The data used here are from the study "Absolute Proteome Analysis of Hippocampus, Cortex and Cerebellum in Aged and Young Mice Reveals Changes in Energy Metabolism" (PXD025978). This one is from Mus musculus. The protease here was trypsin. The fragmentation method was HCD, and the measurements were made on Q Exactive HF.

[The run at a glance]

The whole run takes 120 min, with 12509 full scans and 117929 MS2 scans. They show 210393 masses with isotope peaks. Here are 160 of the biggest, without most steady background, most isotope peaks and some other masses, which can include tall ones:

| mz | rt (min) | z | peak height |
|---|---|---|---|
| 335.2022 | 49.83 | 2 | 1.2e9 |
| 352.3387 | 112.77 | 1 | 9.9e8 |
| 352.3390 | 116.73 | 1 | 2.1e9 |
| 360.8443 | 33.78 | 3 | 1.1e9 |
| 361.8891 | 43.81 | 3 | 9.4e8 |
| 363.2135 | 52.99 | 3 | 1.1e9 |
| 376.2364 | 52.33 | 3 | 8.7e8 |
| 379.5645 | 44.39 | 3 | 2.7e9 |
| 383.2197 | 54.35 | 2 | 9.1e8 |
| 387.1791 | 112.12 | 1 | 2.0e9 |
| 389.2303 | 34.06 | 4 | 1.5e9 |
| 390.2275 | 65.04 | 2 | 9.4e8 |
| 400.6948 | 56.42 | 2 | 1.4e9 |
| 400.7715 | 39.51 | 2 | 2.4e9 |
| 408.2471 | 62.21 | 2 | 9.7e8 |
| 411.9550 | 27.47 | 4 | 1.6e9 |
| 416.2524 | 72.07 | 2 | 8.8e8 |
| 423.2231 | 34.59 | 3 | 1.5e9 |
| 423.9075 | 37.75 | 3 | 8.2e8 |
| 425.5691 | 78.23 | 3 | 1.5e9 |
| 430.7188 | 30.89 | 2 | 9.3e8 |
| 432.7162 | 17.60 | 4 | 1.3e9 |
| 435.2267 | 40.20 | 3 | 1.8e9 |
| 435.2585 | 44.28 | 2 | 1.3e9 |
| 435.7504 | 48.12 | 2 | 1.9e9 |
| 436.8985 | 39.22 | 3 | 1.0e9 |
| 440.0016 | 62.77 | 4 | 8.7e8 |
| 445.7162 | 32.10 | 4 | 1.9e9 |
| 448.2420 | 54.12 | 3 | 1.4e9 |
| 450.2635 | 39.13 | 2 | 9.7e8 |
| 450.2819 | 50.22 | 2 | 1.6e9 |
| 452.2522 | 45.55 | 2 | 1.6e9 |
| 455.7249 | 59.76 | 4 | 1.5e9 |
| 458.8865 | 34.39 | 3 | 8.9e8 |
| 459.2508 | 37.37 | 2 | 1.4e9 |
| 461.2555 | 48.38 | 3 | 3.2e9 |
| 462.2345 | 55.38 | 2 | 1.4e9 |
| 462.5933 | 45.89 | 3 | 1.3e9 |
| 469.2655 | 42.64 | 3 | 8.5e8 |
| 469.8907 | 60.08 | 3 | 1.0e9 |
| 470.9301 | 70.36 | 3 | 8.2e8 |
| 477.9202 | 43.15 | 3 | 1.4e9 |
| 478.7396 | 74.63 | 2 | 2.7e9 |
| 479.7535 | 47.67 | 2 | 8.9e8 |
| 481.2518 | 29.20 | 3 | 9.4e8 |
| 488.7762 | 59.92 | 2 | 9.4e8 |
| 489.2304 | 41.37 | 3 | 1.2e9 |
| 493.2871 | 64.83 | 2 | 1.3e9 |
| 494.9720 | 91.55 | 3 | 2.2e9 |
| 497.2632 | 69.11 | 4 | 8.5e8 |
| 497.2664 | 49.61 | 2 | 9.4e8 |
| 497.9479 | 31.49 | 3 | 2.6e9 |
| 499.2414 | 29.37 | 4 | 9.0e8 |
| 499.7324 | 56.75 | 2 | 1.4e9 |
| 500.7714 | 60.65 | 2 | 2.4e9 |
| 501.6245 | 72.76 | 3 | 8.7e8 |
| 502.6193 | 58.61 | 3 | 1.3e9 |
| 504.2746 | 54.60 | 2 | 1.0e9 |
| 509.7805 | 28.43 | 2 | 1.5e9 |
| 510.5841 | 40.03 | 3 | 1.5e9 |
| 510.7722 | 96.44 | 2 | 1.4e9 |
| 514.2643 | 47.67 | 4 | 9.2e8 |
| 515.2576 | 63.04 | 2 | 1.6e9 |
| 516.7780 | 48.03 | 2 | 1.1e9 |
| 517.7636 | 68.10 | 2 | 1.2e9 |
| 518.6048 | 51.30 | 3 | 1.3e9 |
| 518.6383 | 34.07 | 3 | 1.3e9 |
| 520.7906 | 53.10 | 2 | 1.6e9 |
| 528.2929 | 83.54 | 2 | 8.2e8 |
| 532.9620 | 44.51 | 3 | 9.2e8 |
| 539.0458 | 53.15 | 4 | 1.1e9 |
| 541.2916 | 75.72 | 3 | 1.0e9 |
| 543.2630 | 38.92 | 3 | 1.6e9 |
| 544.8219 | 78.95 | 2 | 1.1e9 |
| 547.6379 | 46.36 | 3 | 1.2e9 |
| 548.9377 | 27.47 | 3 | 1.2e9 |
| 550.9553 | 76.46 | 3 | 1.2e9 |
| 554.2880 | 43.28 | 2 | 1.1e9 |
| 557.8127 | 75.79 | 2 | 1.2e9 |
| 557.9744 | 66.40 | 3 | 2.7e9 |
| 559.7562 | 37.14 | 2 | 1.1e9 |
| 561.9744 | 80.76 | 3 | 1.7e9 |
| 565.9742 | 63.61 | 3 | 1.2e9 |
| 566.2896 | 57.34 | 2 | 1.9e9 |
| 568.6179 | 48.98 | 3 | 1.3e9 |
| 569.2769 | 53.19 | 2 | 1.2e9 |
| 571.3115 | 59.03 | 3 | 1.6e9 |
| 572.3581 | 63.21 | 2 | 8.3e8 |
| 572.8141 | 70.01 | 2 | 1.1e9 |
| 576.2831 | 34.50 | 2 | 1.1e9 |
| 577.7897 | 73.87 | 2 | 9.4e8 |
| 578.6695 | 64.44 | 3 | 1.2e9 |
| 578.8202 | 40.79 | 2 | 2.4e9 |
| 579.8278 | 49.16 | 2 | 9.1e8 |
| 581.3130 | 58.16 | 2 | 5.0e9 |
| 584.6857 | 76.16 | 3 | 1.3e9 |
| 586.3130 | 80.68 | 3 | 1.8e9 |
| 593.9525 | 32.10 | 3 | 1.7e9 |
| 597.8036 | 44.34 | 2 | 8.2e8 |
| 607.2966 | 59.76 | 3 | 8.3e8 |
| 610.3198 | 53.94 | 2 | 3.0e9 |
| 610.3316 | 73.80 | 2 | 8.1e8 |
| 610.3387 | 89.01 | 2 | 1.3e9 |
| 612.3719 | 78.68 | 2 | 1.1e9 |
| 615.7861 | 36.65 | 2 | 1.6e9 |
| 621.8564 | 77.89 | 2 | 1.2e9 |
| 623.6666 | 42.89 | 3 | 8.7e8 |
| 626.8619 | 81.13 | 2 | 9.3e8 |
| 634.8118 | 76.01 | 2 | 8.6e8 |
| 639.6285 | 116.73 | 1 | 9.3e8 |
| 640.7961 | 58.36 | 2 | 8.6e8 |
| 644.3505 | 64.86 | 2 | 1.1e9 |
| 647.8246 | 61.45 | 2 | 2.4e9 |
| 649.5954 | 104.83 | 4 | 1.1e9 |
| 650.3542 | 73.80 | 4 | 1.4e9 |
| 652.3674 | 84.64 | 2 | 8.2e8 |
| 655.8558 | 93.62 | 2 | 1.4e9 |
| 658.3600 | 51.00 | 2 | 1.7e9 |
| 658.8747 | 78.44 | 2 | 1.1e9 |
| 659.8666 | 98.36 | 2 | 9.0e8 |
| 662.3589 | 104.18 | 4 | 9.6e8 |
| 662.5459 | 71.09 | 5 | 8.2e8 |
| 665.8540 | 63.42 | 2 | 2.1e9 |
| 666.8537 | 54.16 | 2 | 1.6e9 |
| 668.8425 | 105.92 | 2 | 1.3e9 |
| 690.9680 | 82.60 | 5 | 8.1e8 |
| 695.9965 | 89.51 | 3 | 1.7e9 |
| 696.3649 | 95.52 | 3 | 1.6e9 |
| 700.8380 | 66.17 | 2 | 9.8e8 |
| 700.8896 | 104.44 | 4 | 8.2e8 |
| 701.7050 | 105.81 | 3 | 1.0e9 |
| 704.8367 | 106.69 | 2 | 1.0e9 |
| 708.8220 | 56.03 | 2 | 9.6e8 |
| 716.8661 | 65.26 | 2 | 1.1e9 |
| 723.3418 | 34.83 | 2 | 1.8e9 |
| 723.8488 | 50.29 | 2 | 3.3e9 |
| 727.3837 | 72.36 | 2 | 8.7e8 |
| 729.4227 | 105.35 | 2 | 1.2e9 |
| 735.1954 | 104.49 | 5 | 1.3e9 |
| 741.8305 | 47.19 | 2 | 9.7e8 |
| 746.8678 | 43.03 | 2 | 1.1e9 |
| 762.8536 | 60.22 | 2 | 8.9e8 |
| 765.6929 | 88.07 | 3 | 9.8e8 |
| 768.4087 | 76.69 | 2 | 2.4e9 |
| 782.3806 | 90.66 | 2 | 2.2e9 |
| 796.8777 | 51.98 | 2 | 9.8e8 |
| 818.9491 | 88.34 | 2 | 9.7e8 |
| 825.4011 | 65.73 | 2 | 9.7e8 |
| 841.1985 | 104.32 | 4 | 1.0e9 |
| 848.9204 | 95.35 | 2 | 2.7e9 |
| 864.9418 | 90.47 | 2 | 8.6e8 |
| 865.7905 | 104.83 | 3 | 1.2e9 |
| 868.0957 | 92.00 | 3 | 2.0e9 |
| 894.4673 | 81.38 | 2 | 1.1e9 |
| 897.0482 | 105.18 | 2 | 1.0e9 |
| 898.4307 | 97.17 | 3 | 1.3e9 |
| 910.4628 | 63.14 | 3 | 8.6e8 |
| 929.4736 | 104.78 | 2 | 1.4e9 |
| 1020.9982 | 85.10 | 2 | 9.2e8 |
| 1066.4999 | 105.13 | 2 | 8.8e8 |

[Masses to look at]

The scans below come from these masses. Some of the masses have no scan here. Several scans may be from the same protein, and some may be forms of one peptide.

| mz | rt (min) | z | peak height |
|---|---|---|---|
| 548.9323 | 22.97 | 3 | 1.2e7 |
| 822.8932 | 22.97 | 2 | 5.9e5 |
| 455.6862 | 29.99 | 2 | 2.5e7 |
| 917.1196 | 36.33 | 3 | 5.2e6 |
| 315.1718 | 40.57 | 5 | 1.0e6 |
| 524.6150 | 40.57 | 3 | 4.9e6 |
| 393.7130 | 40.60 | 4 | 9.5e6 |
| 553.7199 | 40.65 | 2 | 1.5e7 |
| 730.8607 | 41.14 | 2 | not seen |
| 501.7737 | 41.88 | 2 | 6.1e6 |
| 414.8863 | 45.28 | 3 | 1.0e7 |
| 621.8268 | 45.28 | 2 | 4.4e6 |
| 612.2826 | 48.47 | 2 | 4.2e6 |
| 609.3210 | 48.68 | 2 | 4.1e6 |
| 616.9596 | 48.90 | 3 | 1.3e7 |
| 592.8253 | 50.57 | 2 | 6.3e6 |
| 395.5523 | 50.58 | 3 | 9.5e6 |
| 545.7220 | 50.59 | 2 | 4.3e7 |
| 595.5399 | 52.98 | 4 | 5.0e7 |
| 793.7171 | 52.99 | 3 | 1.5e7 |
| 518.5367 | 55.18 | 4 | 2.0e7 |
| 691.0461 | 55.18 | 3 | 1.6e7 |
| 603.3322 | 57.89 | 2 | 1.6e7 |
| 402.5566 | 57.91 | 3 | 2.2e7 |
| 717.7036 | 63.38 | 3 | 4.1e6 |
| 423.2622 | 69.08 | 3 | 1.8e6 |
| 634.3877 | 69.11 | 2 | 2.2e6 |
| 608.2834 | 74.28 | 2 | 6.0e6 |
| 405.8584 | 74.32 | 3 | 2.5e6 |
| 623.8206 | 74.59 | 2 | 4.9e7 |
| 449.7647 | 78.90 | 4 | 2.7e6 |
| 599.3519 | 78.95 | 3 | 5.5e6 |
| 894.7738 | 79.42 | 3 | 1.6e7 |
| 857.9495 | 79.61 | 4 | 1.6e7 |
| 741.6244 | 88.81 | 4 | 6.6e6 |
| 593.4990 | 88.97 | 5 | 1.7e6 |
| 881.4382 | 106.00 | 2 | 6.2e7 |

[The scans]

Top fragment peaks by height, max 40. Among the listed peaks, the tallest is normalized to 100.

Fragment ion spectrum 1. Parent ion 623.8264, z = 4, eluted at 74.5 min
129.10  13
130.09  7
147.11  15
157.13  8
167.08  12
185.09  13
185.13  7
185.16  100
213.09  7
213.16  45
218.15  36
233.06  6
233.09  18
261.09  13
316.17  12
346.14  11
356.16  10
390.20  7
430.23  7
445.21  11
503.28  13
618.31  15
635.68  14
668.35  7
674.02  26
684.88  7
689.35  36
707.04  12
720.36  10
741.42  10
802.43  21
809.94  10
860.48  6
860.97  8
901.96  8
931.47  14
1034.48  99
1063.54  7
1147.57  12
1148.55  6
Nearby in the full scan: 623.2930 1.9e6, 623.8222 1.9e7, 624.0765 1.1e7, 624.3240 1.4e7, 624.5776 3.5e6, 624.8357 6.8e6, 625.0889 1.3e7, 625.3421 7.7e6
Peak identities: y1 at 147.11 | y2 at 218.15 | y4 at 430.23 | y13^2 at 684.88 | y14^2 at 741.42 | y15^2 at 809.94 | y18^3 at 635.68 | y19^3 at 674.02 | y20^3 at 707.04 | b2 at 261.09 | y1-18 at 129.10 | y1-17 at 130.09 | b3-18 at 356.16 | a2 at 233.09
Call: EMLVDGQTHLVLIREEAGAPDAK
Confidence in the match: confident
Other possibilities: n/a
Likely co-fragmented peptide: VLCELADLQDK (2+, m/z 623.82): b2 at 213.16 | b3 at 316.17 | y3 at 390.20 | b4 at 445.21 | y4 at 503.28 | y5 at 618.31 | y6 at 689.35 | y7 at 802.43 | y8 at 931.47 | y9 at 1034.48 | y10 at 1147.57

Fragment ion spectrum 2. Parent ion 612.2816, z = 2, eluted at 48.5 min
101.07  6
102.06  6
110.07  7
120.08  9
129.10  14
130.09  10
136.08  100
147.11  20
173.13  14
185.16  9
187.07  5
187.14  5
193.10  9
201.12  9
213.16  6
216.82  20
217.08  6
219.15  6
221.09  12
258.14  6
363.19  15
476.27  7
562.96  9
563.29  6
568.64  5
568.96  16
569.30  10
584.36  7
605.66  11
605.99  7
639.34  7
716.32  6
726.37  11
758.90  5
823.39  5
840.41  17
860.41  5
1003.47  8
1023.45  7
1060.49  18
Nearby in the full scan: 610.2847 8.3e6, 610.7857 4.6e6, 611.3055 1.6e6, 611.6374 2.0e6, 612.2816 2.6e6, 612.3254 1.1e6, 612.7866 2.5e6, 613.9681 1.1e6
Peak identities: y1 at 147.11 | y3 at 363.19 | y4 at 476.27 | y5 at 639.34 | y6 at 726.37 | y7 at 840.41 | y8 at 1003.47 | y9 at 1060.49 | b2 at 221.09 | y1-18 at 129.10 | y1-17 at 130.09 | y2-18 at 258.14 | y7-17 at 823.39 | a2 at 193.10 | LS-28 internal at 173.13 | LS internal at 201.12 | SE internal at 217.08 | immonium E at 102.06 | immonium Y at 136.08
Call: YGYNSYLSEK
Confidence in the match: confident
Other possibilities: n/a

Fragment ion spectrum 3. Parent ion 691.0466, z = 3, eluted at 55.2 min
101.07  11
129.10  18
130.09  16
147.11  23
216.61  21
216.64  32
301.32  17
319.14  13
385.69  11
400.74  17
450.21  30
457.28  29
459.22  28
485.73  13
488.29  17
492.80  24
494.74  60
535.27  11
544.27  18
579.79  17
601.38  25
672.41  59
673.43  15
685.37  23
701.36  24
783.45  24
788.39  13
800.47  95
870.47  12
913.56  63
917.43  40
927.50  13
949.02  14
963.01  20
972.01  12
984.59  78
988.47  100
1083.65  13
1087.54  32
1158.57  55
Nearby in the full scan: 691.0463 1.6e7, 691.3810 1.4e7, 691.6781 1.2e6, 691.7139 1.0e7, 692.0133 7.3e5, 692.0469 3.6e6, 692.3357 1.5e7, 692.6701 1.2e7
Peak identities: y1 at 147.11 | y4 at 488.29 | y5 at 601.38 | y6 at 672.41 | y7 at 800.47 | y7^2 at 400.74 | y8 at 913.56 | y8^2 at 457.28 | y9 at 984.59 | y9^2 at 492.80 | b6 at 701.36 | b7 at 788.39 | b8 at 917.43 | b8^2 at 459.22 | b9 at 988.47 | b9^2 at 494.74 | b10 at 1087.54 | b10^2 at 544.27 | b11 at 1158.57 | b11^2 at 579.79 | b16^2 at 870.47 | b17^2 at 927.50 | b18^2 at 963.01 | y1-18 at 129.10 | y1-17 at 130.09 | y7-17 at 783.45 | b7-18^2 at 385.69 | b8-18^2 at 450.21 | b9-18^2 at 485.73 | b10-18^2 at 535.27 | prec-17^3 at 685.37 | immonium Q at 101.07
Call: LRTDSQSEAVAIQAIRNAK
Confidence in the match: confident
Other possibilities: n/a

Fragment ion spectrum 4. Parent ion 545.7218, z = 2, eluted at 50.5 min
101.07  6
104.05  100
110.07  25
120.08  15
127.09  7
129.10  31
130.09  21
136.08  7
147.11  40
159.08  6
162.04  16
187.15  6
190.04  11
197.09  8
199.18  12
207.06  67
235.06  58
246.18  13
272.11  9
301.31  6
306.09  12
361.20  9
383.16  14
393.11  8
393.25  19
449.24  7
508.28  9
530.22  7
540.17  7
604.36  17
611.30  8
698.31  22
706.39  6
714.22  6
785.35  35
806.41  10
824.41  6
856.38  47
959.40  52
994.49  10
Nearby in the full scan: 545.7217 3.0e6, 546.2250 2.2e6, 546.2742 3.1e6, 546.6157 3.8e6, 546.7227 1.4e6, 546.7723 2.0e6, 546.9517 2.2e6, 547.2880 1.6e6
Peak identities: y1 at 147.11 | y2 at 246.18 | y3 at 393.25 | y4 at 508.28 | y6 at 698.31 | y7 at 785.35 | y8 at 856.38 | y9 at 959.40 | b2 at 235.06 | b3 at 306.09 | y1-18 at 129.10 | y1-17 at 130.09 | a2 at 207.06 | AS internal at 159.08 | SSCD internal at 393.11 | immonium M at 104.05 | immonium F at 120.08
Call: MCASSCDFVK
Confidence in the match: confident
Other possibilities: n/a

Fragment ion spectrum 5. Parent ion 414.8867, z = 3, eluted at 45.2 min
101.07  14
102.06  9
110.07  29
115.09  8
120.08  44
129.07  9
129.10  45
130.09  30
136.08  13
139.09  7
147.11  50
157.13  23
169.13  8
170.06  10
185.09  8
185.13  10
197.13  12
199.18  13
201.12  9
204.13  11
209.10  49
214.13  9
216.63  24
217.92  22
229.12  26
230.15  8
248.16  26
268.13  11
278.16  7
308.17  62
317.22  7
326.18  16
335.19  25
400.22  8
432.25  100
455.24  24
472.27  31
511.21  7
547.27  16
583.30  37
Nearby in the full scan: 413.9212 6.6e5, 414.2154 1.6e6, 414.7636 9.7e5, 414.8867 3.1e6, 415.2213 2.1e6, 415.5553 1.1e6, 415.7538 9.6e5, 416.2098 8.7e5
Peak identities: y1 at 147.11 | y2 at 248.16 | y3 at 335.19 | y4 at 432.25 | y4^2 at 216.63 | y5 at 547.27 | b2 at 209.10 | b3 at 308.17 | b4 at 455.24 | b5 at 583.30 | y1-18 at 129.10 | y1-17 at 130.09 | y2-18 at 230.15 | PS internal at 185.09 | ID-28 internal at 201.12 | ID internal at 229.12 | immonium Q at 101.07 | immonium H at 110.07 | immonium F at 120.08
Call: AHVFQIDPSTK
Confidence in the match: confident
Other possibilities: n/a

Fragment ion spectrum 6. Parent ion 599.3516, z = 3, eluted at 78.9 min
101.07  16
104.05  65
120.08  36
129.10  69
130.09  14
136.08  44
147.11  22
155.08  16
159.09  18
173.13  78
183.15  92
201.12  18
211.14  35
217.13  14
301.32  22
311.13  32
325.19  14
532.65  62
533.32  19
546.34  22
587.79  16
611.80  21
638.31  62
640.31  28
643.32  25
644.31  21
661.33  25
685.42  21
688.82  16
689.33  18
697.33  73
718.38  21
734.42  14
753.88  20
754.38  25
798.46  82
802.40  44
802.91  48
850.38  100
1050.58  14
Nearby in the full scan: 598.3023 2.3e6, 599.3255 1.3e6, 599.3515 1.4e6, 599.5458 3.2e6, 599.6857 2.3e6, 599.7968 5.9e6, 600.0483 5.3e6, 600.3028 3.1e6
Peak identities: y1 at 147.11 | y5 at 546.34 | y7 at 718.38 | y13^2 at 685.42 | y15^2 at 798.46 | y15^3 at 532.65 | b2 at 201.12 | y1-18 at 129.10 | y1-17 at 130.09 | a2 at 173.13
Call: SIPELRLGVLGDVRSGK
Confidence in the match: fairly confident
Other possibilities: n/a

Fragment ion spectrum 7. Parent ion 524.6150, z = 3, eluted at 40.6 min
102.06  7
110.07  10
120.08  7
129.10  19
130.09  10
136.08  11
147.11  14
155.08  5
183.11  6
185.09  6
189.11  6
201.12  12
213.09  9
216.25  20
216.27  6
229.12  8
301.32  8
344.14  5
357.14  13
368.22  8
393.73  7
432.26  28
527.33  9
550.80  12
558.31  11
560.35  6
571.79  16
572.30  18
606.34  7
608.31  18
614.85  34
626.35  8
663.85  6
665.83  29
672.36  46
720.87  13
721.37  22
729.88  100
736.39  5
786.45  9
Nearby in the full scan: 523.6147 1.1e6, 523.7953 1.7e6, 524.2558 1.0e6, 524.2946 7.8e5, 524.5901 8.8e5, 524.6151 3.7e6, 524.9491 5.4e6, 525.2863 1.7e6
Peak identities: y1 at 147.11 | y5 at 560.35 | y7^2 at 432.26 | y9^2 at 558.31 | y10^2 at 614.85 | y11^2 at 672.36 | y12^2 at 729.88 | b2 at 229.12 | b3 at 344.14 | y1-18 at 129.10 | y1-17 at 130.09 | y10-17^2 at 606.34 | y11-17^2 at 663.85 | y12-18^2 at 720.87 | y12-17^2 at 721.37 | a2 at 201.12 | immonium H at 110.07 | immonium F at 120.08
Call: IDDLHDFRRGLSK
Confidence in the match: confident
Other possibilities: n/a

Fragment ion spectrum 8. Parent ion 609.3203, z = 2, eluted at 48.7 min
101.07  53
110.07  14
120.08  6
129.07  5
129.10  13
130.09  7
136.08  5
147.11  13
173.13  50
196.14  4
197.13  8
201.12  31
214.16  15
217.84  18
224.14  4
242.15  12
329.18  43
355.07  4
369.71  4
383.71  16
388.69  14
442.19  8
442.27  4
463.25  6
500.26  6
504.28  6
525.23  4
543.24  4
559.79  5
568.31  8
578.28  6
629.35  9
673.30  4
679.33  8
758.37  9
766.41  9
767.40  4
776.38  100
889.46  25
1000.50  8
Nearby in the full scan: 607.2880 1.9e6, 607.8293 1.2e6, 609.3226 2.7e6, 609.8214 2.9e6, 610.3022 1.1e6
Peak identities: y1 at 147.11 | y4 at 463.25 | y5 at 578.28 | y6 at 679.33 | y7 at 776.38 | y7^2 at 388.69 | y8 at 889.46 | b2 at 201.12 | b3 at 329.18 | b4 at 442.27 | y1-18 at 129.10 | y1-17 at 130.09 | y7-18 at 758.37 | y9-17 at 1000.50 | y9-18^2 at 500.26 | a2 at 173.13 | LQ-28 internal at 214.16 | LQ internal at 242.15 | PTDQ internal at 442.19 | PTDQT internal at 543.24 | immonium Q at 101.07
Call: SLQLPTDQTSK
Confidence in the match: confident
Other possibilities: n/a

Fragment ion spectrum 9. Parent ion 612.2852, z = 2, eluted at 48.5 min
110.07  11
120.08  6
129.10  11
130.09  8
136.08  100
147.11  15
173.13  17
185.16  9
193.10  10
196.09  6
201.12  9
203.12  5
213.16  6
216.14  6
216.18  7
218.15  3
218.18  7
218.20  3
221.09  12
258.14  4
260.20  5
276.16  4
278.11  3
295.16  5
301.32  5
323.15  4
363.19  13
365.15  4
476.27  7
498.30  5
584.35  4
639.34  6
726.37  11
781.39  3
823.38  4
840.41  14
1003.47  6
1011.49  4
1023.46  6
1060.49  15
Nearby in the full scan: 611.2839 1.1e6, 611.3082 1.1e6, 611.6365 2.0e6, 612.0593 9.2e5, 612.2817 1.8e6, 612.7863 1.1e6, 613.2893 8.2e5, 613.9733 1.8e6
Same precursor as scan 2 and at about the same time. Shared peaks include scan 2's y1, y3, y4, y5, y6, y7, y8 and y9.
Peak identities: y1 at 147.11 | y2 at 276.16 | y3 at 363.19 | y4 at 476.27 | y5 at 639.34 | y6 at 726.37 | y7 at 840.41 | y8 at 1003.47 | y9 at 1060.49 | b2 at 221.09 | y1-18 at 129.10 | y1-17 at 130.09 | y2-18 at 258.14 | y7-17 at 823.38 | a2 at 193.10 | LS-28 internal at 173.13 | LS internal at 201.12 | YN internal at 278.11 | YNS internal at 365.15 | immonium Y at 136.08
Call: YGYNSYLSEK
Confidence in the match: confident
Other possibilities: n/a

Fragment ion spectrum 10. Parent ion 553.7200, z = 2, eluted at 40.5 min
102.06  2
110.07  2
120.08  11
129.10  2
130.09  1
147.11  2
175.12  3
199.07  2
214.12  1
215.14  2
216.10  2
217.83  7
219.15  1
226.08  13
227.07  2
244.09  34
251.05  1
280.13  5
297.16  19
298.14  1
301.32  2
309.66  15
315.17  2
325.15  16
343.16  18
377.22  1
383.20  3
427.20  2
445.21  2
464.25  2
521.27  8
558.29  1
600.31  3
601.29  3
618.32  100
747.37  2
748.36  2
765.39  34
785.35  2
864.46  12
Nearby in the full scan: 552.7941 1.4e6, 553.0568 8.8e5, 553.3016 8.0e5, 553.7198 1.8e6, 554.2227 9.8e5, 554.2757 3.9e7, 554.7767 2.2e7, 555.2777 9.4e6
Relative to scan 4, this peptide measures about 16.00 Da heavier. The peaks in common include that scan's y1 and y7. Shifted by that mass: that scan's b2 to 251.05.
Peak identities: y1 at 147.11 | y7 at 785.35 | b2 at 251.05 | y1-18 at 129.10 | y1-17 at 130.09 | immonium F at 120.08
Call: M[Oxidation]CASSCDFVK
Confidence in the match: fairly confident
Other possibilities: n/a

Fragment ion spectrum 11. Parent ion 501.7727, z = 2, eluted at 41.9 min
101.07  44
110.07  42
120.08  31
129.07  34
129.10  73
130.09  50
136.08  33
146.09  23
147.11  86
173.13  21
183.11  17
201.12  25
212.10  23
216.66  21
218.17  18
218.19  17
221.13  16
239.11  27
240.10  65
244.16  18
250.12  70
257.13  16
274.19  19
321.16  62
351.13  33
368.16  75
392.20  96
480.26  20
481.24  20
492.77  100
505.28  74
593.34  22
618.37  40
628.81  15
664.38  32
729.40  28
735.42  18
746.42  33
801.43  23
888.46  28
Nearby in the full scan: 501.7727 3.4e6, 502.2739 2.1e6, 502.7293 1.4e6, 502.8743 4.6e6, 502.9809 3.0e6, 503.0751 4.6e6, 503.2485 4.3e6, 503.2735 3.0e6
Peak identities: y1 at 147.11 | y2 at 250.12 | y3 at 321.16 | y4 at 392.20 | y5 at 505.28 | y6 at 618.37 | y7 at 746.42 | b2 at 257.13 | y1-18 at 129.10 | y1-17 at 130.09 | y7-17 at 729.40 | b2-18 at 239.11 | b2-17 at 240.10 | b3-17 at 368.16 | b4-18 at 480.26 | b4-17 at 481.24 | b5-18 at 593.34 | b6-18 at 664.38 | b7-18 at 735.42 | a1 at 101.07 | prec-18^2 at 492.77
Call: QQQLLAACK
Confidence in the match: confident
Other possibilities: n/a

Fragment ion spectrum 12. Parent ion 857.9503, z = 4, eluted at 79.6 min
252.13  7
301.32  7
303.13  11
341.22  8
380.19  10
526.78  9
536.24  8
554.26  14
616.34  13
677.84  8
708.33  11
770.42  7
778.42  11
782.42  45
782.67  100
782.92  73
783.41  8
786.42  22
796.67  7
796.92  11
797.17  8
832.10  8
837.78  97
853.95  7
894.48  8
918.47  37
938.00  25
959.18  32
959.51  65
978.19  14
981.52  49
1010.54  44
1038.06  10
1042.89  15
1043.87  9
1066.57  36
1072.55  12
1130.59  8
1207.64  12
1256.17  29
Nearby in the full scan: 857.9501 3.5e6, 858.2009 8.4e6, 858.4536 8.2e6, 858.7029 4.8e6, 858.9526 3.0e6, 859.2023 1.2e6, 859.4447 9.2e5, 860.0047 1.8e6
Peak identities: y17^2 at 894.48 | y18^2 at 938.00 | y19^2 at 981.52 | y20^2 at 1038.06 | y21^2 at 1066.57 | y22^2 at 1130.59 | y23^3 at 786.42 | y24^2 at 1207.64 | y25^2 at 1256.17 | y25^3 at 837.78 | y29^3 at 959.18 | y30^3 at 978.19 | y31^3 at 1010.54 | y32^3 at 1042.89 | y33^4 at 796.67 | b4 at 303.13 | b7 at 554.26 | b9 at 708.33 | b11 at 918.47 | b13 at 1072.55 | y14-17^2 at 770.42 | GPP internal at 252.13 | PGPQ internal at 380.19 | y33^4 M+1 at 796.92 | y33^4 M+2 at 797.17 | y29^3 M+1 at 959.51
Call: STGGPPGPGPLPGPQGLSSSSGSRELLGAELRTSPK
Confidence in the match: fairly confident
Other possibilities: n/a

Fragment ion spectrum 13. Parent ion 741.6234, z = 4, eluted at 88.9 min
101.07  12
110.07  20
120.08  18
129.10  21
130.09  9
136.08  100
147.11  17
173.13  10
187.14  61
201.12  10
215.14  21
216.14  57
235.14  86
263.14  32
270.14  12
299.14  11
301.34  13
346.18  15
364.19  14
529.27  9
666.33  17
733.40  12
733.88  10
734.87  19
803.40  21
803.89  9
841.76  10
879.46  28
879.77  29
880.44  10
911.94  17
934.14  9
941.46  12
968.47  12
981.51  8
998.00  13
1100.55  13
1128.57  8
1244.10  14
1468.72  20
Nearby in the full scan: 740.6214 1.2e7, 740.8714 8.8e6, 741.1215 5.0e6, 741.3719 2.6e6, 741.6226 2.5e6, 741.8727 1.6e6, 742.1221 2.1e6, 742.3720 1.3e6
Peak identities: y1 at 147.11 | y5 at 529.27 | y6 at 666.33 | y13 at 1468.72 | y13^2 at 734.87 | y14^2 at 803.40 | y16^2 at 941.46 | y17^2 at 998.00 | y22^2 at 1244.10 | y25^3 at 934.14 | b2 at 263.14 | b3 at 364.19 | y1-18 at 129.10 | y1-17 at 130.09 | b3-18 at 346.18 | a2 at 235.14 | VT-28 internal at 173.13 | TL-28 internal at 187.14 | VT internal at 201.12 | TL internal at 215.14 | immonium H at 110.07 | immonium F at 120.08 | immonium Y at 136.08
Call: YVTLSSNGFLLYHPSINDYIHSTHGK
Confidence in the match: fairly confident
Other possibilities: n/a

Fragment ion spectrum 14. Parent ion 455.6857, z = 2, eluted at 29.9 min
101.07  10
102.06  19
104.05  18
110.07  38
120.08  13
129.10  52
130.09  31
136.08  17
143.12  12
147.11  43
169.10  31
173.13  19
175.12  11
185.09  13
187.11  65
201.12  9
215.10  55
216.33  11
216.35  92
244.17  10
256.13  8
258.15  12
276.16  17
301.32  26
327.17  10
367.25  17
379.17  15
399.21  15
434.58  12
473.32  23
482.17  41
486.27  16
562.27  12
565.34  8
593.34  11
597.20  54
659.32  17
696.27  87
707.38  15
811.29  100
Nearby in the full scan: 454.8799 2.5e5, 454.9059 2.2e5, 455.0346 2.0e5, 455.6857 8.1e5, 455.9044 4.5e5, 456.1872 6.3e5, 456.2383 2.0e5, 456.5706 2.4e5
Peak identities: y1 at 147.11 | y2 at 276.16 | y3 at 379.17 | y4 at 482.17 | y5 at 597.20 | y6 at 696.27 | y7 at 811.29 | b2 at 215.10 | y1-18 at 129.10 | y1-17 at 130.09 | y2-18 at 258.15 | a2 at 187.11 | immonium E at 102.06
Call: VDVDCCEK
Confidence in the match: confident
Other possibilities: n/a

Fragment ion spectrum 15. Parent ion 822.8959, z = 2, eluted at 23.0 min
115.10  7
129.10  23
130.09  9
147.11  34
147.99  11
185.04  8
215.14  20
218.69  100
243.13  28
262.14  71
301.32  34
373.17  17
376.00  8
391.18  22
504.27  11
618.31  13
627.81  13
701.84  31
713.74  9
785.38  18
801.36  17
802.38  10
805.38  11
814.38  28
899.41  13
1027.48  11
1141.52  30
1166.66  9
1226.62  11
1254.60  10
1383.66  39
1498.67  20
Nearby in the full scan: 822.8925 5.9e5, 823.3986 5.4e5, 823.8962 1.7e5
Peak identities: y1 at 147.11 | y2 at 262.14 | y3 at 391.18 | y4 at 504.27 | y5 at 618.31 | y12^2 at 701.84 | b2 at 243.13 | b7 at 785.38 | b8 at 899.41 | b9 at 1027.48 | b10 at 1141.52 | b11 at 1254.60 | b11^2 at 627.81 | b12 at 1383.66 | b13 at 1498.67 | y1-18 at 129.10 | y1-17 at 130.09 | y3-18 at 373.17 | a2 at 215.14 | prec-17^2 at 814.38
Call: LEAAERDNQNLEDK
Confidence in the match: confident
Other possibilities: n/a

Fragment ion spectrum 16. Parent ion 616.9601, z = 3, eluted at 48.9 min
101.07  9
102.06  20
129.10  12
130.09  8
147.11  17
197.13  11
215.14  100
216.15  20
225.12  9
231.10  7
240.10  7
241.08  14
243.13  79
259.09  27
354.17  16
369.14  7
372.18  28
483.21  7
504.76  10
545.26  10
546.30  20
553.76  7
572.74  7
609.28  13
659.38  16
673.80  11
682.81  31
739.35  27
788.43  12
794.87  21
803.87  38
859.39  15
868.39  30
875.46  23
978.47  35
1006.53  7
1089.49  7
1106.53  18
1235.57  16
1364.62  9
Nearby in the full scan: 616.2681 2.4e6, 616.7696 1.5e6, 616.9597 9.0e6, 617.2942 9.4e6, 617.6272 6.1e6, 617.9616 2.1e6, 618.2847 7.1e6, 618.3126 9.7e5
Peak identities: y1 at 147.11 | y4 at 546.30 | y5 at 659.38 | y6 at 788.43 | y7 at 875.46 | y8 at 978.47 | y9 at 1106.53 | y9^2 at 553.76 | y10 at 1235.57 | y11 at 1364.62 | y11^2 at 682.81 | y12^2 at 739.35 | y13^2 at 803.87 | y14^2 at 868.39 | b2 at 243.13 | b3 at 372.18 | y1-18 at 129.10 | y1-17 at 130.09 | y9-17 at 1089.49 | y9-17^2 at 545.26 | y10-18^2 at 609.28 | y11-18^2 at 673.80 | y13-18^2 at 794.87 | y14-18^2 at 859.39 | b2-18 at 225.12 | b3-18 at 354.17 | a2 at 215.14 | EE-28 internal at 231.10 | EE-18 internal at 241.08 | EE internal at 259.09 | immonium Q at 101.07 | immonium E at 102.06
Call: IEELEEQCSEINREK
Confidence in the match: confident
Other possibilities: n/a

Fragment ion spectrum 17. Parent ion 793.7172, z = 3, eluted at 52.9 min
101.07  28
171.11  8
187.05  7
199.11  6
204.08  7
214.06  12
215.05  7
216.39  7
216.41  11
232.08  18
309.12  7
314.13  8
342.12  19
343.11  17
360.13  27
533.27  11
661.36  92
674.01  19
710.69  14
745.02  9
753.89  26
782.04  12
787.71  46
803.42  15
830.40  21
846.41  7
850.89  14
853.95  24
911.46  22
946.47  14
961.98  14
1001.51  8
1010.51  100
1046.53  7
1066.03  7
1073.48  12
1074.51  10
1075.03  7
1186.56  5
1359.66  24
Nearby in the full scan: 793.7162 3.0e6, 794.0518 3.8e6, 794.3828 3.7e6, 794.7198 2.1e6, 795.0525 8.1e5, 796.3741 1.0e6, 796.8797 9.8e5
Peak identities: y6 at 661.36 | y14^2 at 753.89 | y15^2 at 803.42 | y16^2 at 853.95 | y17^2 at 911.46 | y18^2 at 961.98 | y19^2 at 1010.51 | y19^3 at 674.01 | b2 at 232.08 | b3 at 360.13 | y19-18^2 at 1001.51 | y20-17^2 at 1066.03 | b2-18 at 214.06 | b2-17 at 215.05 | b3-18 at 342.12 | b3-17 at 343.11 | b16-18^2 at 850.89 | a1 at 101.07 | a2 at 204.08 | prec-18^3 at 787.71 | PT-28 internal at 171.11 | PT internal at 199.11 | PTD internal at 314.13
Call: QCQPTDTVCASVRITDPSSSRK
Confidence in the match: fairly confident
Other possibilities: n/a

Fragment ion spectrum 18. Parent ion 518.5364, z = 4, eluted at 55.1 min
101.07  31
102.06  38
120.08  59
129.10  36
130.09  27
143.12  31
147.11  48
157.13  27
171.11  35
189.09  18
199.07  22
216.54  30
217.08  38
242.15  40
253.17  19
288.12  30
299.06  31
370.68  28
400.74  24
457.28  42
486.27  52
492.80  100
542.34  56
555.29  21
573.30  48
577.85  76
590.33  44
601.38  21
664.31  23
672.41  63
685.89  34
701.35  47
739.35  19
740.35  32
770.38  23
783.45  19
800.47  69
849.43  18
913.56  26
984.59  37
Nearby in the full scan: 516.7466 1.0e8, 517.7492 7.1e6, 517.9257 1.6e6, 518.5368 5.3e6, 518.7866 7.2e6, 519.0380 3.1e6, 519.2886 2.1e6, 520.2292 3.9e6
Same neutral mass as scan 3, in a different charge state and at about the same time. The peaks in common include that scan's y5, y6, y7, y7^2, y8, y8^2, y9 and y9^2.
Peak identities: y1 at 147.11 | y5 at 601.38 | y6 at 672.41 | y7 at 800.47 | y7^2 at 400.74 | y8 at 913.56 | y8^2 at 457.28 | y9 at 984.59 | y9^2 at 492.80 | y10^2 at 542.34 | y11^2 at 577.85 | y13^2 at 685.89 | b4 at 486.27 | b5 at 573.30 | b6 at 701.35 | y1-18 at 129.10 | y1-17 at 130.09 | y7-17 at 783.45 | b2-17 at 253.17 | b5-18 at 555.29 | b7-18 at 770.38 | AV-28 internal at 143.12 | AV internal at 171.11 | TD-28 internal at 189.09 | TD-18 internal at 199.07 | TD internal at 217.08 | IQ internal at 242.15 | SEA internal at 288.12 | immonium Q at 101.07 | immonium E at 102.06
Call: LRTDSQSEAVAIQAIRNAK
Confidence in the match: confident
Other possibilities: n/a

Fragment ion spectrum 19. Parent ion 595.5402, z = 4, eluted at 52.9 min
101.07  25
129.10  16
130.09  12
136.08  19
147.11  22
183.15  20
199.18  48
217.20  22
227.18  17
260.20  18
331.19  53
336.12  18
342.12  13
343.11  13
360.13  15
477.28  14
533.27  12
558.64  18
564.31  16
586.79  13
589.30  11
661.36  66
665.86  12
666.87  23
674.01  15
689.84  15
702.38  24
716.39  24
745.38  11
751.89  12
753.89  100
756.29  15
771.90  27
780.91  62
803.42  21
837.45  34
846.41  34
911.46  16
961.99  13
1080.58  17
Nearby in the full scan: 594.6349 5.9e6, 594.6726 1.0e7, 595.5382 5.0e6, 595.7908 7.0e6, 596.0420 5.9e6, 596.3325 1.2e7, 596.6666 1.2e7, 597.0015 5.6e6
Same neutral mass as scan 17, at another charge and at about the same time. Shared peaks include scan 17's b3, y6, y14^2, y15^2, y17^2, y18^2 and y19^3.
Peak identities: y1 at 147.11 | y4 at 477.28 | y5 at 564.31 | y6 at 661.36 | y6^2 at 331.19 | y12^2 at 666.87 | y13^2 at 702.38 | y14^2 at 753.89 | y15^2 at 803.42 | y17^2 at 911.46 | y18^2 at 961.99 | y19^3 at 674.01 | b3 at 360.13 | y1-18 at 129.10 | y1-17 at 130.09 | y14-17^2 at 745.38 | b3-18 at 342.12 | b3-17 at 343.11 | b7-18 at 756.29 | a1 at 101.07
Call: QCQPTDTVCASVRITDPSSSRK
Confidence in the match: confident
Other possibilities: n/a

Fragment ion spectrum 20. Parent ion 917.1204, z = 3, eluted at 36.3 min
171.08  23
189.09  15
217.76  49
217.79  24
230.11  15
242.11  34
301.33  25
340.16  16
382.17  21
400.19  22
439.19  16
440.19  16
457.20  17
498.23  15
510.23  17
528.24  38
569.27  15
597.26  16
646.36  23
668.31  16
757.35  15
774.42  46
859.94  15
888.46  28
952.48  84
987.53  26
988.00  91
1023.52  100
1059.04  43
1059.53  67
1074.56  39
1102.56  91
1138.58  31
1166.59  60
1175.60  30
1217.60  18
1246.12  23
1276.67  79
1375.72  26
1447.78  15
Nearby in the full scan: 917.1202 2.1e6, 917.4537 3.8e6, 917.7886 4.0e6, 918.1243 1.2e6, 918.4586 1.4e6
Peak identities: y7 at 646.36 | y9 at 774.42 | y12 at 987.53 | y13 at 1074.56 | y14 at 1175.60 | y15 at 1276.67 | y16 at 1375.72 | y21^2 at 859.94 | y22^2 at 888.46 | y24^2 at 952.48 | y25^2 at 988.00 | y26^2 at 1023.52 | y27^2 at 1059.04 | y28^2 at 1102.56 | y30^2 at 1166.59 | b2 at 189.09 | b2-18 at 171.08 | b3-18 at 242.11 | b5-18 at 400.19 | b6-18 at 457.20 | b7-18 at 528.24 | b10-18 at 757.35 | TAG internal at 230.11 | y27^2 M+1 at 1059.53
Call: STAGTGASAAAAGGGGSAAVTTSGGVGAGAGTRGK
Confidence in the match: fairly confident
Other possibilities: n/a

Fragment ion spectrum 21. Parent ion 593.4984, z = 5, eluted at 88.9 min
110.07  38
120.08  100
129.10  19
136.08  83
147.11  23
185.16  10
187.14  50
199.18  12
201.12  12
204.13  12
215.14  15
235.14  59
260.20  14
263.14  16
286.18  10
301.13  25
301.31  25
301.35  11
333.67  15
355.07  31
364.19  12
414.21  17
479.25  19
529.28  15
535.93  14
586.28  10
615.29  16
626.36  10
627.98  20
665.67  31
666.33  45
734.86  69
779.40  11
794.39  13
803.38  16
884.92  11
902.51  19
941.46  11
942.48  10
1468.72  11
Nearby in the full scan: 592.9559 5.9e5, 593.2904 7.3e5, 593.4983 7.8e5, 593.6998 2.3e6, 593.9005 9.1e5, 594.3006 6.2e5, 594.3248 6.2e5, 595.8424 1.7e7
Same neutral mass as scan 13, in a different charge state and at about the same time. Recurring here: scan 13's b2, b3, y1, y5, y6, y13, y13^2 and y16^2.
Peak identities: y1 at 147.11 | y2 at 204.13 | y5 at 529.28 | y6 at 666.33 | y6^2 at 333.67 | y7 at 779.40 | y8 at 942.48 | y10^2 at 586.28 | y13 at 1468.72 | y13^2 at 734.86 | y14^2 at 803.38 | y14^3 at 535.93 | y15^2 at 884.92 | y16^2 at 941.46 | y16^3 at 627.98 | y17^3 at 665.67 | b2 at 263.14 | b3 at 364.19 | y1-18 at 129.10 | y14-18^2 at 794.39 | a2 at 235.14 | TL-28 internal at 187.14 | VT internal at 201.12 | TL internal at 215.14 | YH internal at 301.13 | LYH internal at 414.21 | immonium H at 110.07 | immonium F at 120.08 | immonium Y at 136.08
Call: YVTLSSNGFLLYHPSINDYIHSTHGK
Confidence in the match: confident
Other possibilities: n/a

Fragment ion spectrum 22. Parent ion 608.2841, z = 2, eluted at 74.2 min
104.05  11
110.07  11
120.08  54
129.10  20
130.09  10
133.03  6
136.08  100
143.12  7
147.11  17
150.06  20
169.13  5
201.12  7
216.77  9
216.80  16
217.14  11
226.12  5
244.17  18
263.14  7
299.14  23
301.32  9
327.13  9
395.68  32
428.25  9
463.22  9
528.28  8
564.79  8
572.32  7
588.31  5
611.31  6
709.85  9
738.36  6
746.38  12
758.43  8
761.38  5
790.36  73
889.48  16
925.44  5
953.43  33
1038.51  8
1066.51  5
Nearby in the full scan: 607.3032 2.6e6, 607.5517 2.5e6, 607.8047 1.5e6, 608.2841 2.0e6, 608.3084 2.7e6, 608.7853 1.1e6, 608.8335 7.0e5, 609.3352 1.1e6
Peak identities: y1 at 150.06 | y2 at 263.14 | b6 at 790.36 | b6^2 at 395.68 | b7 at 953.43 | b8 at 1066.51 | a8 at 1038.51 | immonium M at 104.05 | immonium H at 110.07 | immonium F at 120.08 | immonium Y at 136.08
Call: RHFFSDYLM
Confidence in the match: fairly confident
Other possibilities: n/a

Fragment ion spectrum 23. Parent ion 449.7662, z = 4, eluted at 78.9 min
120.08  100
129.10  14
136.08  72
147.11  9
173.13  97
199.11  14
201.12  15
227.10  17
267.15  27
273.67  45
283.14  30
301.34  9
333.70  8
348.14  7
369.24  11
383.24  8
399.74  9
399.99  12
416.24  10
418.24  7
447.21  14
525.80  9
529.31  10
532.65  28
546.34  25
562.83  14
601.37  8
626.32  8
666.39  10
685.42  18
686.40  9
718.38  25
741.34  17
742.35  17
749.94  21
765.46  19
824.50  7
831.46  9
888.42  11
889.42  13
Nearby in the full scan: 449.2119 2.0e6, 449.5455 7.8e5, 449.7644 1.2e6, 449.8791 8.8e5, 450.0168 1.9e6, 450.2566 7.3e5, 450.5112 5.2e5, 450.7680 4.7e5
Same neutral mass as scan 6, in a different charge state and at about the same time. Recurring here: that scan's b2, y1, y5, y7, y13^2 and y15^3.
Peak identities: y1 at 147.11 | y5 at 546.34 | y5^2 at 273.67 | y7 at 718.38 | y8 at 831.46 | y8^2 at 416.24 | y13^2 at 685.42 | y14^2 at 749.94 | y15^3 at 532.65 | y15^4 at 399.74 | b2 at 201.12 | y1-18 at 129.10 | y5-17 at 529.31 | b13-18^2 at 666.39 | a2 at 173.13 | y15^4 M+1 at 399.99
Call: SIPELRLGVLGDVRSGK
Confidence in the match: fairly confident
Other possibilities: n/a

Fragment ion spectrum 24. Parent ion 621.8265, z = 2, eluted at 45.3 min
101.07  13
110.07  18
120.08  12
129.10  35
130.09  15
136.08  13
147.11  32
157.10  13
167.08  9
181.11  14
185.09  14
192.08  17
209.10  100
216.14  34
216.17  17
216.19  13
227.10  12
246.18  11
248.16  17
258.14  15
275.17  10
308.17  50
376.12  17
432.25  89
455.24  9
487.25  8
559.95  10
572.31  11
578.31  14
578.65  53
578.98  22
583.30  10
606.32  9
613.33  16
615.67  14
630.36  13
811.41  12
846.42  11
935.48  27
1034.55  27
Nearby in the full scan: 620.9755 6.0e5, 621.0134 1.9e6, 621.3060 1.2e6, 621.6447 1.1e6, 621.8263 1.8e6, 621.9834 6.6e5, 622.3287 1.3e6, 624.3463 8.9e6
The same neutral mass as scan 5, at another charge and at about the same time. The peaks in common include that scan's b2, b3, b4, b5, y1, y2 and y4.
Peak identities: y1 at 147.11 | y2 at 248.16 | y4 at 432.25 | y8 at 935.48 | y9 at 1034.55 | b2 at 209.10 | b3 at 308.17 | b4 at 455.24 | b5 at 583.30 | b7 at 811.41 | y1-18 at 129.10 | y1-17 at 130.09 | a2 at 181.11 | PS-28 internal at 157.10 | PS-18 internal at 167.08 | PS internal at 185.09 | immonium Q at 101.07 | immonium H at 110.07 | immonium F at 120.08
Call: AHVFQIDPSTK
Confidence in the match: confident
Other possibilities: n/a

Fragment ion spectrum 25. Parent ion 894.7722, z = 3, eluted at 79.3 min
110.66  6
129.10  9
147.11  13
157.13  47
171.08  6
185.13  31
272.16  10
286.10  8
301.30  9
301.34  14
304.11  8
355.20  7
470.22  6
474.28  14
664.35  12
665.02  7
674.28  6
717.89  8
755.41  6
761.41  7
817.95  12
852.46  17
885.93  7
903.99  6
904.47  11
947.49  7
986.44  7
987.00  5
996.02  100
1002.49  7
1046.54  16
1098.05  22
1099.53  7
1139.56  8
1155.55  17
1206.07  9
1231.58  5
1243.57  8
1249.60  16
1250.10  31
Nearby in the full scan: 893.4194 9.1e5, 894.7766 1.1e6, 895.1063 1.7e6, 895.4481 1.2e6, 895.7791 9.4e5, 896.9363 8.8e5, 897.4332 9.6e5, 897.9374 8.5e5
Peak identities: y1 at 147.11 | y4 at 474.28 | y7 at 755.41 | y8 at 852.46 | y13^2 at 717.89 | y14^2 at 761.41 | y15^2 at 817.95 | y17^2 at 903.99 | y18^2 at 947.49 | y19^2 at 996.02 | y20^2 at 1046.54 | y21^2 at 1098.05 | y22^2 at 1155.55 | y23^2 at 1206.07 | y24^2 at 1249.60 | b2 at 185.13 | b3 at 272.16 | y1-18 at 129.10 | y19-18^2 at 987.00 | b4-18 at 355.20 | b5-18 at 470.22 | b7-18 at 674.28 | a2 at 157.13 | STD-18 internal at 286.10 | STD internal at 304.11 | y24^2 M+1 at 1250.10
Call: ALSTDCTPSGDLSPLSREPPPSPMVK
Confidence in the match: confident
Other possibilities: n/a

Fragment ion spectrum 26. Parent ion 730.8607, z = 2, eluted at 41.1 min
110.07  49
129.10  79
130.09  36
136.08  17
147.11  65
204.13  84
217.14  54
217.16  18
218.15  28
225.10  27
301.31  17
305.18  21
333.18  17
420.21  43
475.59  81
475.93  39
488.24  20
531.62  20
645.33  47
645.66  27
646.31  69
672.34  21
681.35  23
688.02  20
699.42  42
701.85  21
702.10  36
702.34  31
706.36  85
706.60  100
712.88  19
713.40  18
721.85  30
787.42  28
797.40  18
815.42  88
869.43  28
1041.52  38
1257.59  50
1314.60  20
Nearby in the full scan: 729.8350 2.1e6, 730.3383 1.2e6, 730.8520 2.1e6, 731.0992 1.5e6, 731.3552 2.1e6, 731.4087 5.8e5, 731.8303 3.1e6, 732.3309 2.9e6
Peak identities: y1 at 147.11 | y2 at 204.13 | y3 at 333.18 | y4 at 420.21 | y6 at 646.31 | b8 at 815.42 | b10 at 1041.52 | b12 at 1257.59 | b13 at 1314.60 | y1-18 at 129.10 | y1-17 at 130.09 | b8-18 at 797.40 | a8 at 787.42 | prec-18^2 at 721.85
Call: GAGSRLSWPESEGK
Confidence in the match: fairly confident
Other possibilities: n/a

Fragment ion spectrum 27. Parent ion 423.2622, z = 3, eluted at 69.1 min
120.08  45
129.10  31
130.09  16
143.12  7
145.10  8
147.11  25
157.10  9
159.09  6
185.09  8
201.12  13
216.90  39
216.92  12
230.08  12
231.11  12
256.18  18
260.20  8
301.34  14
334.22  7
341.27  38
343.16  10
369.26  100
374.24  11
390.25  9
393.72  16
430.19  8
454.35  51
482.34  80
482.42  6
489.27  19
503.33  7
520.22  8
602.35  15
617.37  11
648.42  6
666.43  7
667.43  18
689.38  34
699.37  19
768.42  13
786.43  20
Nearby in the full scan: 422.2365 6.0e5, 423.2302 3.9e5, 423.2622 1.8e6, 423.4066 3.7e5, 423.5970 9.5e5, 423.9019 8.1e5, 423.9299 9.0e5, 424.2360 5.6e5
Peak identities: y1 at 147.11 | y2 at 260.20 | y3 at 374.24 | y4 at 489.27 | y5 at 602.35 | y6 at 689.38 | y7 at 786.43 | y7^2 at 393.72 | b2 at 256.18 | b3 at 369.26 | b4 at 482.34 | b6 at 666.43 | y1-18 at 129.10 | y1-17 at 130.09 | y7-18 at 768.42 | b2-17^2 at 120.08 | b6-18 at 648.42 | a3 at 341.27 | a4 at 454.35 | PS-28 internal at 157.10 | PS internal at 185.09 | SI internal at 201.12 | DN internal at 230.08 | IDN internal at 343.16 | SIDN internal at 430.19
Call: RVILPSIDNIK
Confidence in the match: confident
Other possibilities: n/a

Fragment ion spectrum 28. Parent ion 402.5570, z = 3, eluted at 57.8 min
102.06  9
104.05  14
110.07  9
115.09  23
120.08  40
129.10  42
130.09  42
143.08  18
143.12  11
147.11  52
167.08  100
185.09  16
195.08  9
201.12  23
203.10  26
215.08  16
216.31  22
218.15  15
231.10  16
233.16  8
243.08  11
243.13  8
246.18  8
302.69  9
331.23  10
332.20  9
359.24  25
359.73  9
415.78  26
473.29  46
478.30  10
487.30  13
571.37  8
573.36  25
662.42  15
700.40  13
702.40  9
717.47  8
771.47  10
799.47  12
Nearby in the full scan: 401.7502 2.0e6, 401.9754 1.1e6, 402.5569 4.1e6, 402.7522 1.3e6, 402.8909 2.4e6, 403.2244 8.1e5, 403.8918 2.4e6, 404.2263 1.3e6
Peak identities: y1 at 147.11 | y2 at 246.18 | y5^2 at 302.69 | y6 at 717.47 | y6^2 at 359.24 | y7^2 at 415.78 | y8^2 at 473.29 | y1-18 at 129.10 | y1-17 at 130.09 | b2-18 at 243.08 | a1 at 102.06 | immonium M at 104.05
Call: EMDLLRTTVK
Confidence in the match: confident
Other possibilities: n/a

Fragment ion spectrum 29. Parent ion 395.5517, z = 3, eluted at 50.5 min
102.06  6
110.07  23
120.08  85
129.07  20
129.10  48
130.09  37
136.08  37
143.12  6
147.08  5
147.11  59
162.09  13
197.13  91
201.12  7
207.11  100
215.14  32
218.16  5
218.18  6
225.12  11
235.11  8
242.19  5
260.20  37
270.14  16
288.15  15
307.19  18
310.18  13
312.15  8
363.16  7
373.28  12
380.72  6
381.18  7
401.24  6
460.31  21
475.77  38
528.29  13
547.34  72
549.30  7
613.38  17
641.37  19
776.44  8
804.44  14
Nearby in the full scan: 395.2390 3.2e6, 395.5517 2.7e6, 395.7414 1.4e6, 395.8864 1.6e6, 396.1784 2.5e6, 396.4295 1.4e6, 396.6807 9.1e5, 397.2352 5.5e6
Peak identities: y1 at 147.11 | y2 at 310.18 | y8^2 at 475.77 | y9^2 at 549.30 | b2 at 235.11 | y1-18 at 129.10 | y1-17 at 130.09 | y2-17^2 at 147.08 | a2 at 207.11 | SL internal at 201.12 | immonium F at 120.08 | immonium Y at 136.08
Call: SFGSLRNIYK
Confidence in the match: fairly confident
Other possibilities: n/a

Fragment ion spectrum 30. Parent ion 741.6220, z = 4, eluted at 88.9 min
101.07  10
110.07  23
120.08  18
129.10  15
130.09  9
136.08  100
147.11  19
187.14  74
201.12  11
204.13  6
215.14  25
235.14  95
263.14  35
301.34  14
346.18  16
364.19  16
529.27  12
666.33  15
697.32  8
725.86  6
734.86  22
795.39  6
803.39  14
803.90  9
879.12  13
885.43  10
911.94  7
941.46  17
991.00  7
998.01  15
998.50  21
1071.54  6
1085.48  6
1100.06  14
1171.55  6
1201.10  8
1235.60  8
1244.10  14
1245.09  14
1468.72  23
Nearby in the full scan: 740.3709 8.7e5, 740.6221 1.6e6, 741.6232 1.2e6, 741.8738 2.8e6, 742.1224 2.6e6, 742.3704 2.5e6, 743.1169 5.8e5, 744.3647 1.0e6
The same neutral mass as scan 21, in a different charge state and at about the same time. The peaks in common include scan 21's y1, y2, y5, y6, y13, y13^2, y14^2 and y16^2.
Peak identities: y1 at 147.11 | y2 at 204.13 | y5 at 529.27 | y6 at 666.33 | y10 at 1171.55 | y13 at 1468.72 | y13^2 at 734.86 | y14^2 at 803.39 | y16^2 at 941.46 | y17^2 at 998.01 | y18^2 at 1071.54 | y19^2 at 1100.06 | y22^2 at 1244.10 | b2 at 263.14 | b3 at 364.19 | y1-18 at 129.10 | y1-17 at 130.09 | y13-18^2 at 725.86 | y22-17^2 at 1235.60 | b3-18 at 346.18 | a2 at 235.14 | TL-28 internal at 187.14 | VT internal at 201.12 | TL internal at 215.14 | immonium H at 110.07 | immonium F at 120.08 | immonium Y at 136.08
Call: YVTLSSNGFLLYHPSINDYIHSTHGK
Confidence in the match: confident
Other possibilities: n/a

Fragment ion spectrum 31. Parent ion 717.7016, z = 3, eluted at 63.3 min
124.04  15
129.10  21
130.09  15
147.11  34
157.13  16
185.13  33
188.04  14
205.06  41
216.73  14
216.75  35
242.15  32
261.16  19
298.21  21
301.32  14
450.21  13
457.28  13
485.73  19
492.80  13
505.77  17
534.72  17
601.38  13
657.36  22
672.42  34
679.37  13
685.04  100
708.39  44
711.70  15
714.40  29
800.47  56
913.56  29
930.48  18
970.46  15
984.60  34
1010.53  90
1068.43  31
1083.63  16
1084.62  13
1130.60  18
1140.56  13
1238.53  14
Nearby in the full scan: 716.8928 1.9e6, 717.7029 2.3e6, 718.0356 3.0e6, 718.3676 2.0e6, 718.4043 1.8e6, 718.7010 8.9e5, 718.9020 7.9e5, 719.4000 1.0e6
Peak identities: y1 at 147.11 | y5 at 601.38 | y6 at 672.42 | y7 at 800.47 | y8 at 913.56 | y8^2 at 457.28 | y9 at 984.60 | y9^2 at 492.80 | b9 at 1068.43 | b9^2 at 534.72 | b11 at 1238.53 | y1-18 at 129.10 | y1-17 at 130.09 | b8-98^2 at 450.21 | b9-98 at 970.46 | b9-98^2 at 485.73 | b11-98 at 1140.56 | prec-98^3 at 685.04 | prec-18^3 at 711.70 | AI-28 internal at 157.13 | AI internal at 185.13 | IQ internal at 242.15
Call: LRTDS[Phospho]QSEAVAIQAIRNAK
Confidence in the match: doubtful
Other possibilities: LRTDSQS[Phospho]EAVAIQAIRNAK (doubtful); LRT[Phospho]DSQSEAVAIQAIRNAK (doubtful)
The doubt is over which residue is modified.

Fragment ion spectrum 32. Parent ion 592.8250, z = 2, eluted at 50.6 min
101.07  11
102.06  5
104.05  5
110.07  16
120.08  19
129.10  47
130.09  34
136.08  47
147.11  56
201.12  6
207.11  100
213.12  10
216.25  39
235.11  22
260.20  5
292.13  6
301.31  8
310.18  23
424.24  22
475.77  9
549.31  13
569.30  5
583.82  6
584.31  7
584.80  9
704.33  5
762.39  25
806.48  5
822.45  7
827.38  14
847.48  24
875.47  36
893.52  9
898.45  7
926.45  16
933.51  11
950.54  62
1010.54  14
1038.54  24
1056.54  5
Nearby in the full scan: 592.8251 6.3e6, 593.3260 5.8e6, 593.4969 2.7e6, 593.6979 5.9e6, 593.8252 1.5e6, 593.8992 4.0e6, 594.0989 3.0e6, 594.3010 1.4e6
The same neutral mass as scan 29, at another charge and at about the same time. Recurring here: scan 29's b2, y1, y2, y8^2 and y9^2.
Peak identities: y1 at 147.11 | y2 at 310.18 | y6 at 806.48 | y7 at 893.52 | y8 at 950.54 | y8^2 at 475.77 | y9^2 at 549.31 | b2 at 235.11 | b3 at 292.13 | b7 at 762.39 | b8 at 875.47 | b9 at 1038.54 | y1-18 at 129.10 | y1-17 at 130.09 | y8-17 at 933.51 | a2 at 207.11 | a8 at 847.48 | a9 at 1010.54 | prec-18^2 at 583.82 | prec-17^2 at 584.31 | SL internal at 201.12 | immonium F at 120.08 | immonium Y at 136.08
Call: SFGSLRNIYK
Confidence in the match: confident
Other possibilities: n/a

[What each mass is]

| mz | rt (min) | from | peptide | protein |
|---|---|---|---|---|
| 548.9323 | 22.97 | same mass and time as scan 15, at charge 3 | LEAAERDNQNLEDK | Homer2 |
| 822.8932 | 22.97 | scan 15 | LEAAERDNQNLEDK | Homer2 |
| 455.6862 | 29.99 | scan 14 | VDVDCCEK | Ly6h |
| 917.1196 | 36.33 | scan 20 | STAGTGASAAAAGGGGSAAVTTSGGVGAGAGTRGK | Agap2 |
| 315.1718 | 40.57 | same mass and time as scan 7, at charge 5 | IDDLHDFRRGLSK | Homer2 |
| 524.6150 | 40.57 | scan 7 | IDDLHDFRRGLSK | Homer2 |
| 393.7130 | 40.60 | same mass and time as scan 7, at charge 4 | IDDLHDFRRGLSK | Homer2 |
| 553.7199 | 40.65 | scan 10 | M[Oxidation]CASSCDFVK | Ly6h |
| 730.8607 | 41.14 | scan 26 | GAGSRLSWPESEGK | Agap2 |
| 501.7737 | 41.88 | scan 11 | QQQLLAACK | Agap2 |
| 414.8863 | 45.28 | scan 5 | AHVFQIDPSTK | Homer2 |
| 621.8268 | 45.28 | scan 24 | AHVFQIDPSTK | Homer2 |
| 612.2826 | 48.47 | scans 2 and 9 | YGYNSYLSEK | Galnt17 |
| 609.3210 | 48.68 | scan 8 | SLQLPTDQTSK | Agap2 |
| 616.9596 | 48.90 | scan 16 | IEELEEQCSEINREK | Homer2 |
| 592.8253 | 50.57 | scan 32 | SFGSLRNIYK | Agap2 |
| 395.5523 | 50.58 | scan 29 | SFGSLRNIYK | Agap2 |
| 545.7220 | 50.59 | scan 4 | MCASSCDFVK | Ly6h |
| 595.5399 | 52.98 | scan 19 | QCQPTDTVCASVRITDPSSSRK | Ly6h |
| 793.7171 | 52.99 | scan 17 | QCQPTDTVCASVRITDPSSSRK | Ly6h |
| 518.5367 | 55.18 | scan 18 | LRTDSQSEAVAIQAIRNAK | Agap2 |
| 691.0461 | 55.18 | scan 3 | LRTDSQSEAVAIQAIRNAK | Agap2 |
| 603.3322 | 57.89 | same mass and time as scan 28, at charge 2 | EMDLLRTTVK | Agap2 |
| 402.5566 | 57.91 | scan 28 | EMDLLRTTVK | Agap2 |
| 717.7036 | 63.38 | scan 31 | LRTDS[Phospho]QSEAVAIQAIRNAK (site uncertain) | Agap2 |
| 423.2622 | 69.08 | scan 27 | RVILPSIDNIK | Galnt17 |
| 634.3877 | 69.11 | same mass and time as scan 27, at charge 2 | RVILPSIDNIK | Galnt17 |
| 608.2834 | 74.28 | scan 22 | RHFFSDYLM | Ly6h |
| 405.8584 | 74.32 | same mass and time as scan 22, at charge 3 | RHFFSDYLM | Ly6h |
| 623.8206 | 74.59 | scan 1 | EMLVDGQTHLVLIREEAGAPDAK | Agap2 |
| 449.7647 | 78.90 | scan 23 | SIPELRLGVLGDVRSGK | Agap2 |
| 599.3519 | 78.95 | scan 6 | SIPELRLGVLGDVRSGK | Agap2 |
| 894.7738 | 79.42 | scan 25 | ALSTDCTPSGDLSPLSREPPPSPMVK | Agap2 |
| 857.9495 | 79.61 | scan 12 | STGGPPGPGPLPGPQGLSSSSGSRELLGAELRTSPK | Agap2 |
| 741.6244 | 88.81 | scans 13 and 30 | YVTLSSNGFLLYHPSINDYIHSTHGK | Agap2 |
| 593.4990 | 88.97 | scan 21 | YVTLSSNGFLLYHPSINDYIHSTHGK | Agap2 |
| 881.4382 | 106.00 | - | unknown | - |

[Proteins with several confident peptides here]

- Scans 1, 3, 6, 8, 11, 12, 13, 18, 20, 21, 23, 25, 26, 28, 29, 30, 31 and 32: 12 peptides of Arf-GAP with GTPase, ANK repeat and PH domain-containing protein 2 (Agap2, Q3UHD9). These scans cover residues 205-218, 226-260, 349-384, 397-413, 439-461, 566-574, 693-728, 778-788, 800-825, 856-865 and 917-935 of its 1186 residues.
- Scans 2, 9 and 27: 2 peptides of Polypeptide N-acetylgalactosaminyltransferase 17 (Galnt17, Q7TT15). These scans cover residues 118-127 and 269-279 of its 598 residues.
- Scans 4, 10, 14, 17, 19 and 22: 4 peptides of Lymphocyte antigen 6H (Ly6h, Q9WUC3). These scans cover residues 43-64, 71-89 and 99-106 of its 139 residues.
- Scans 5, 7, 15, 16 and 24: 4 peptides of Homer protein homolog 2 (Homer2, Q9QWW1). These scans cover residues 11-21, 229-243, 291-304 and 337-349 of its 354 residues.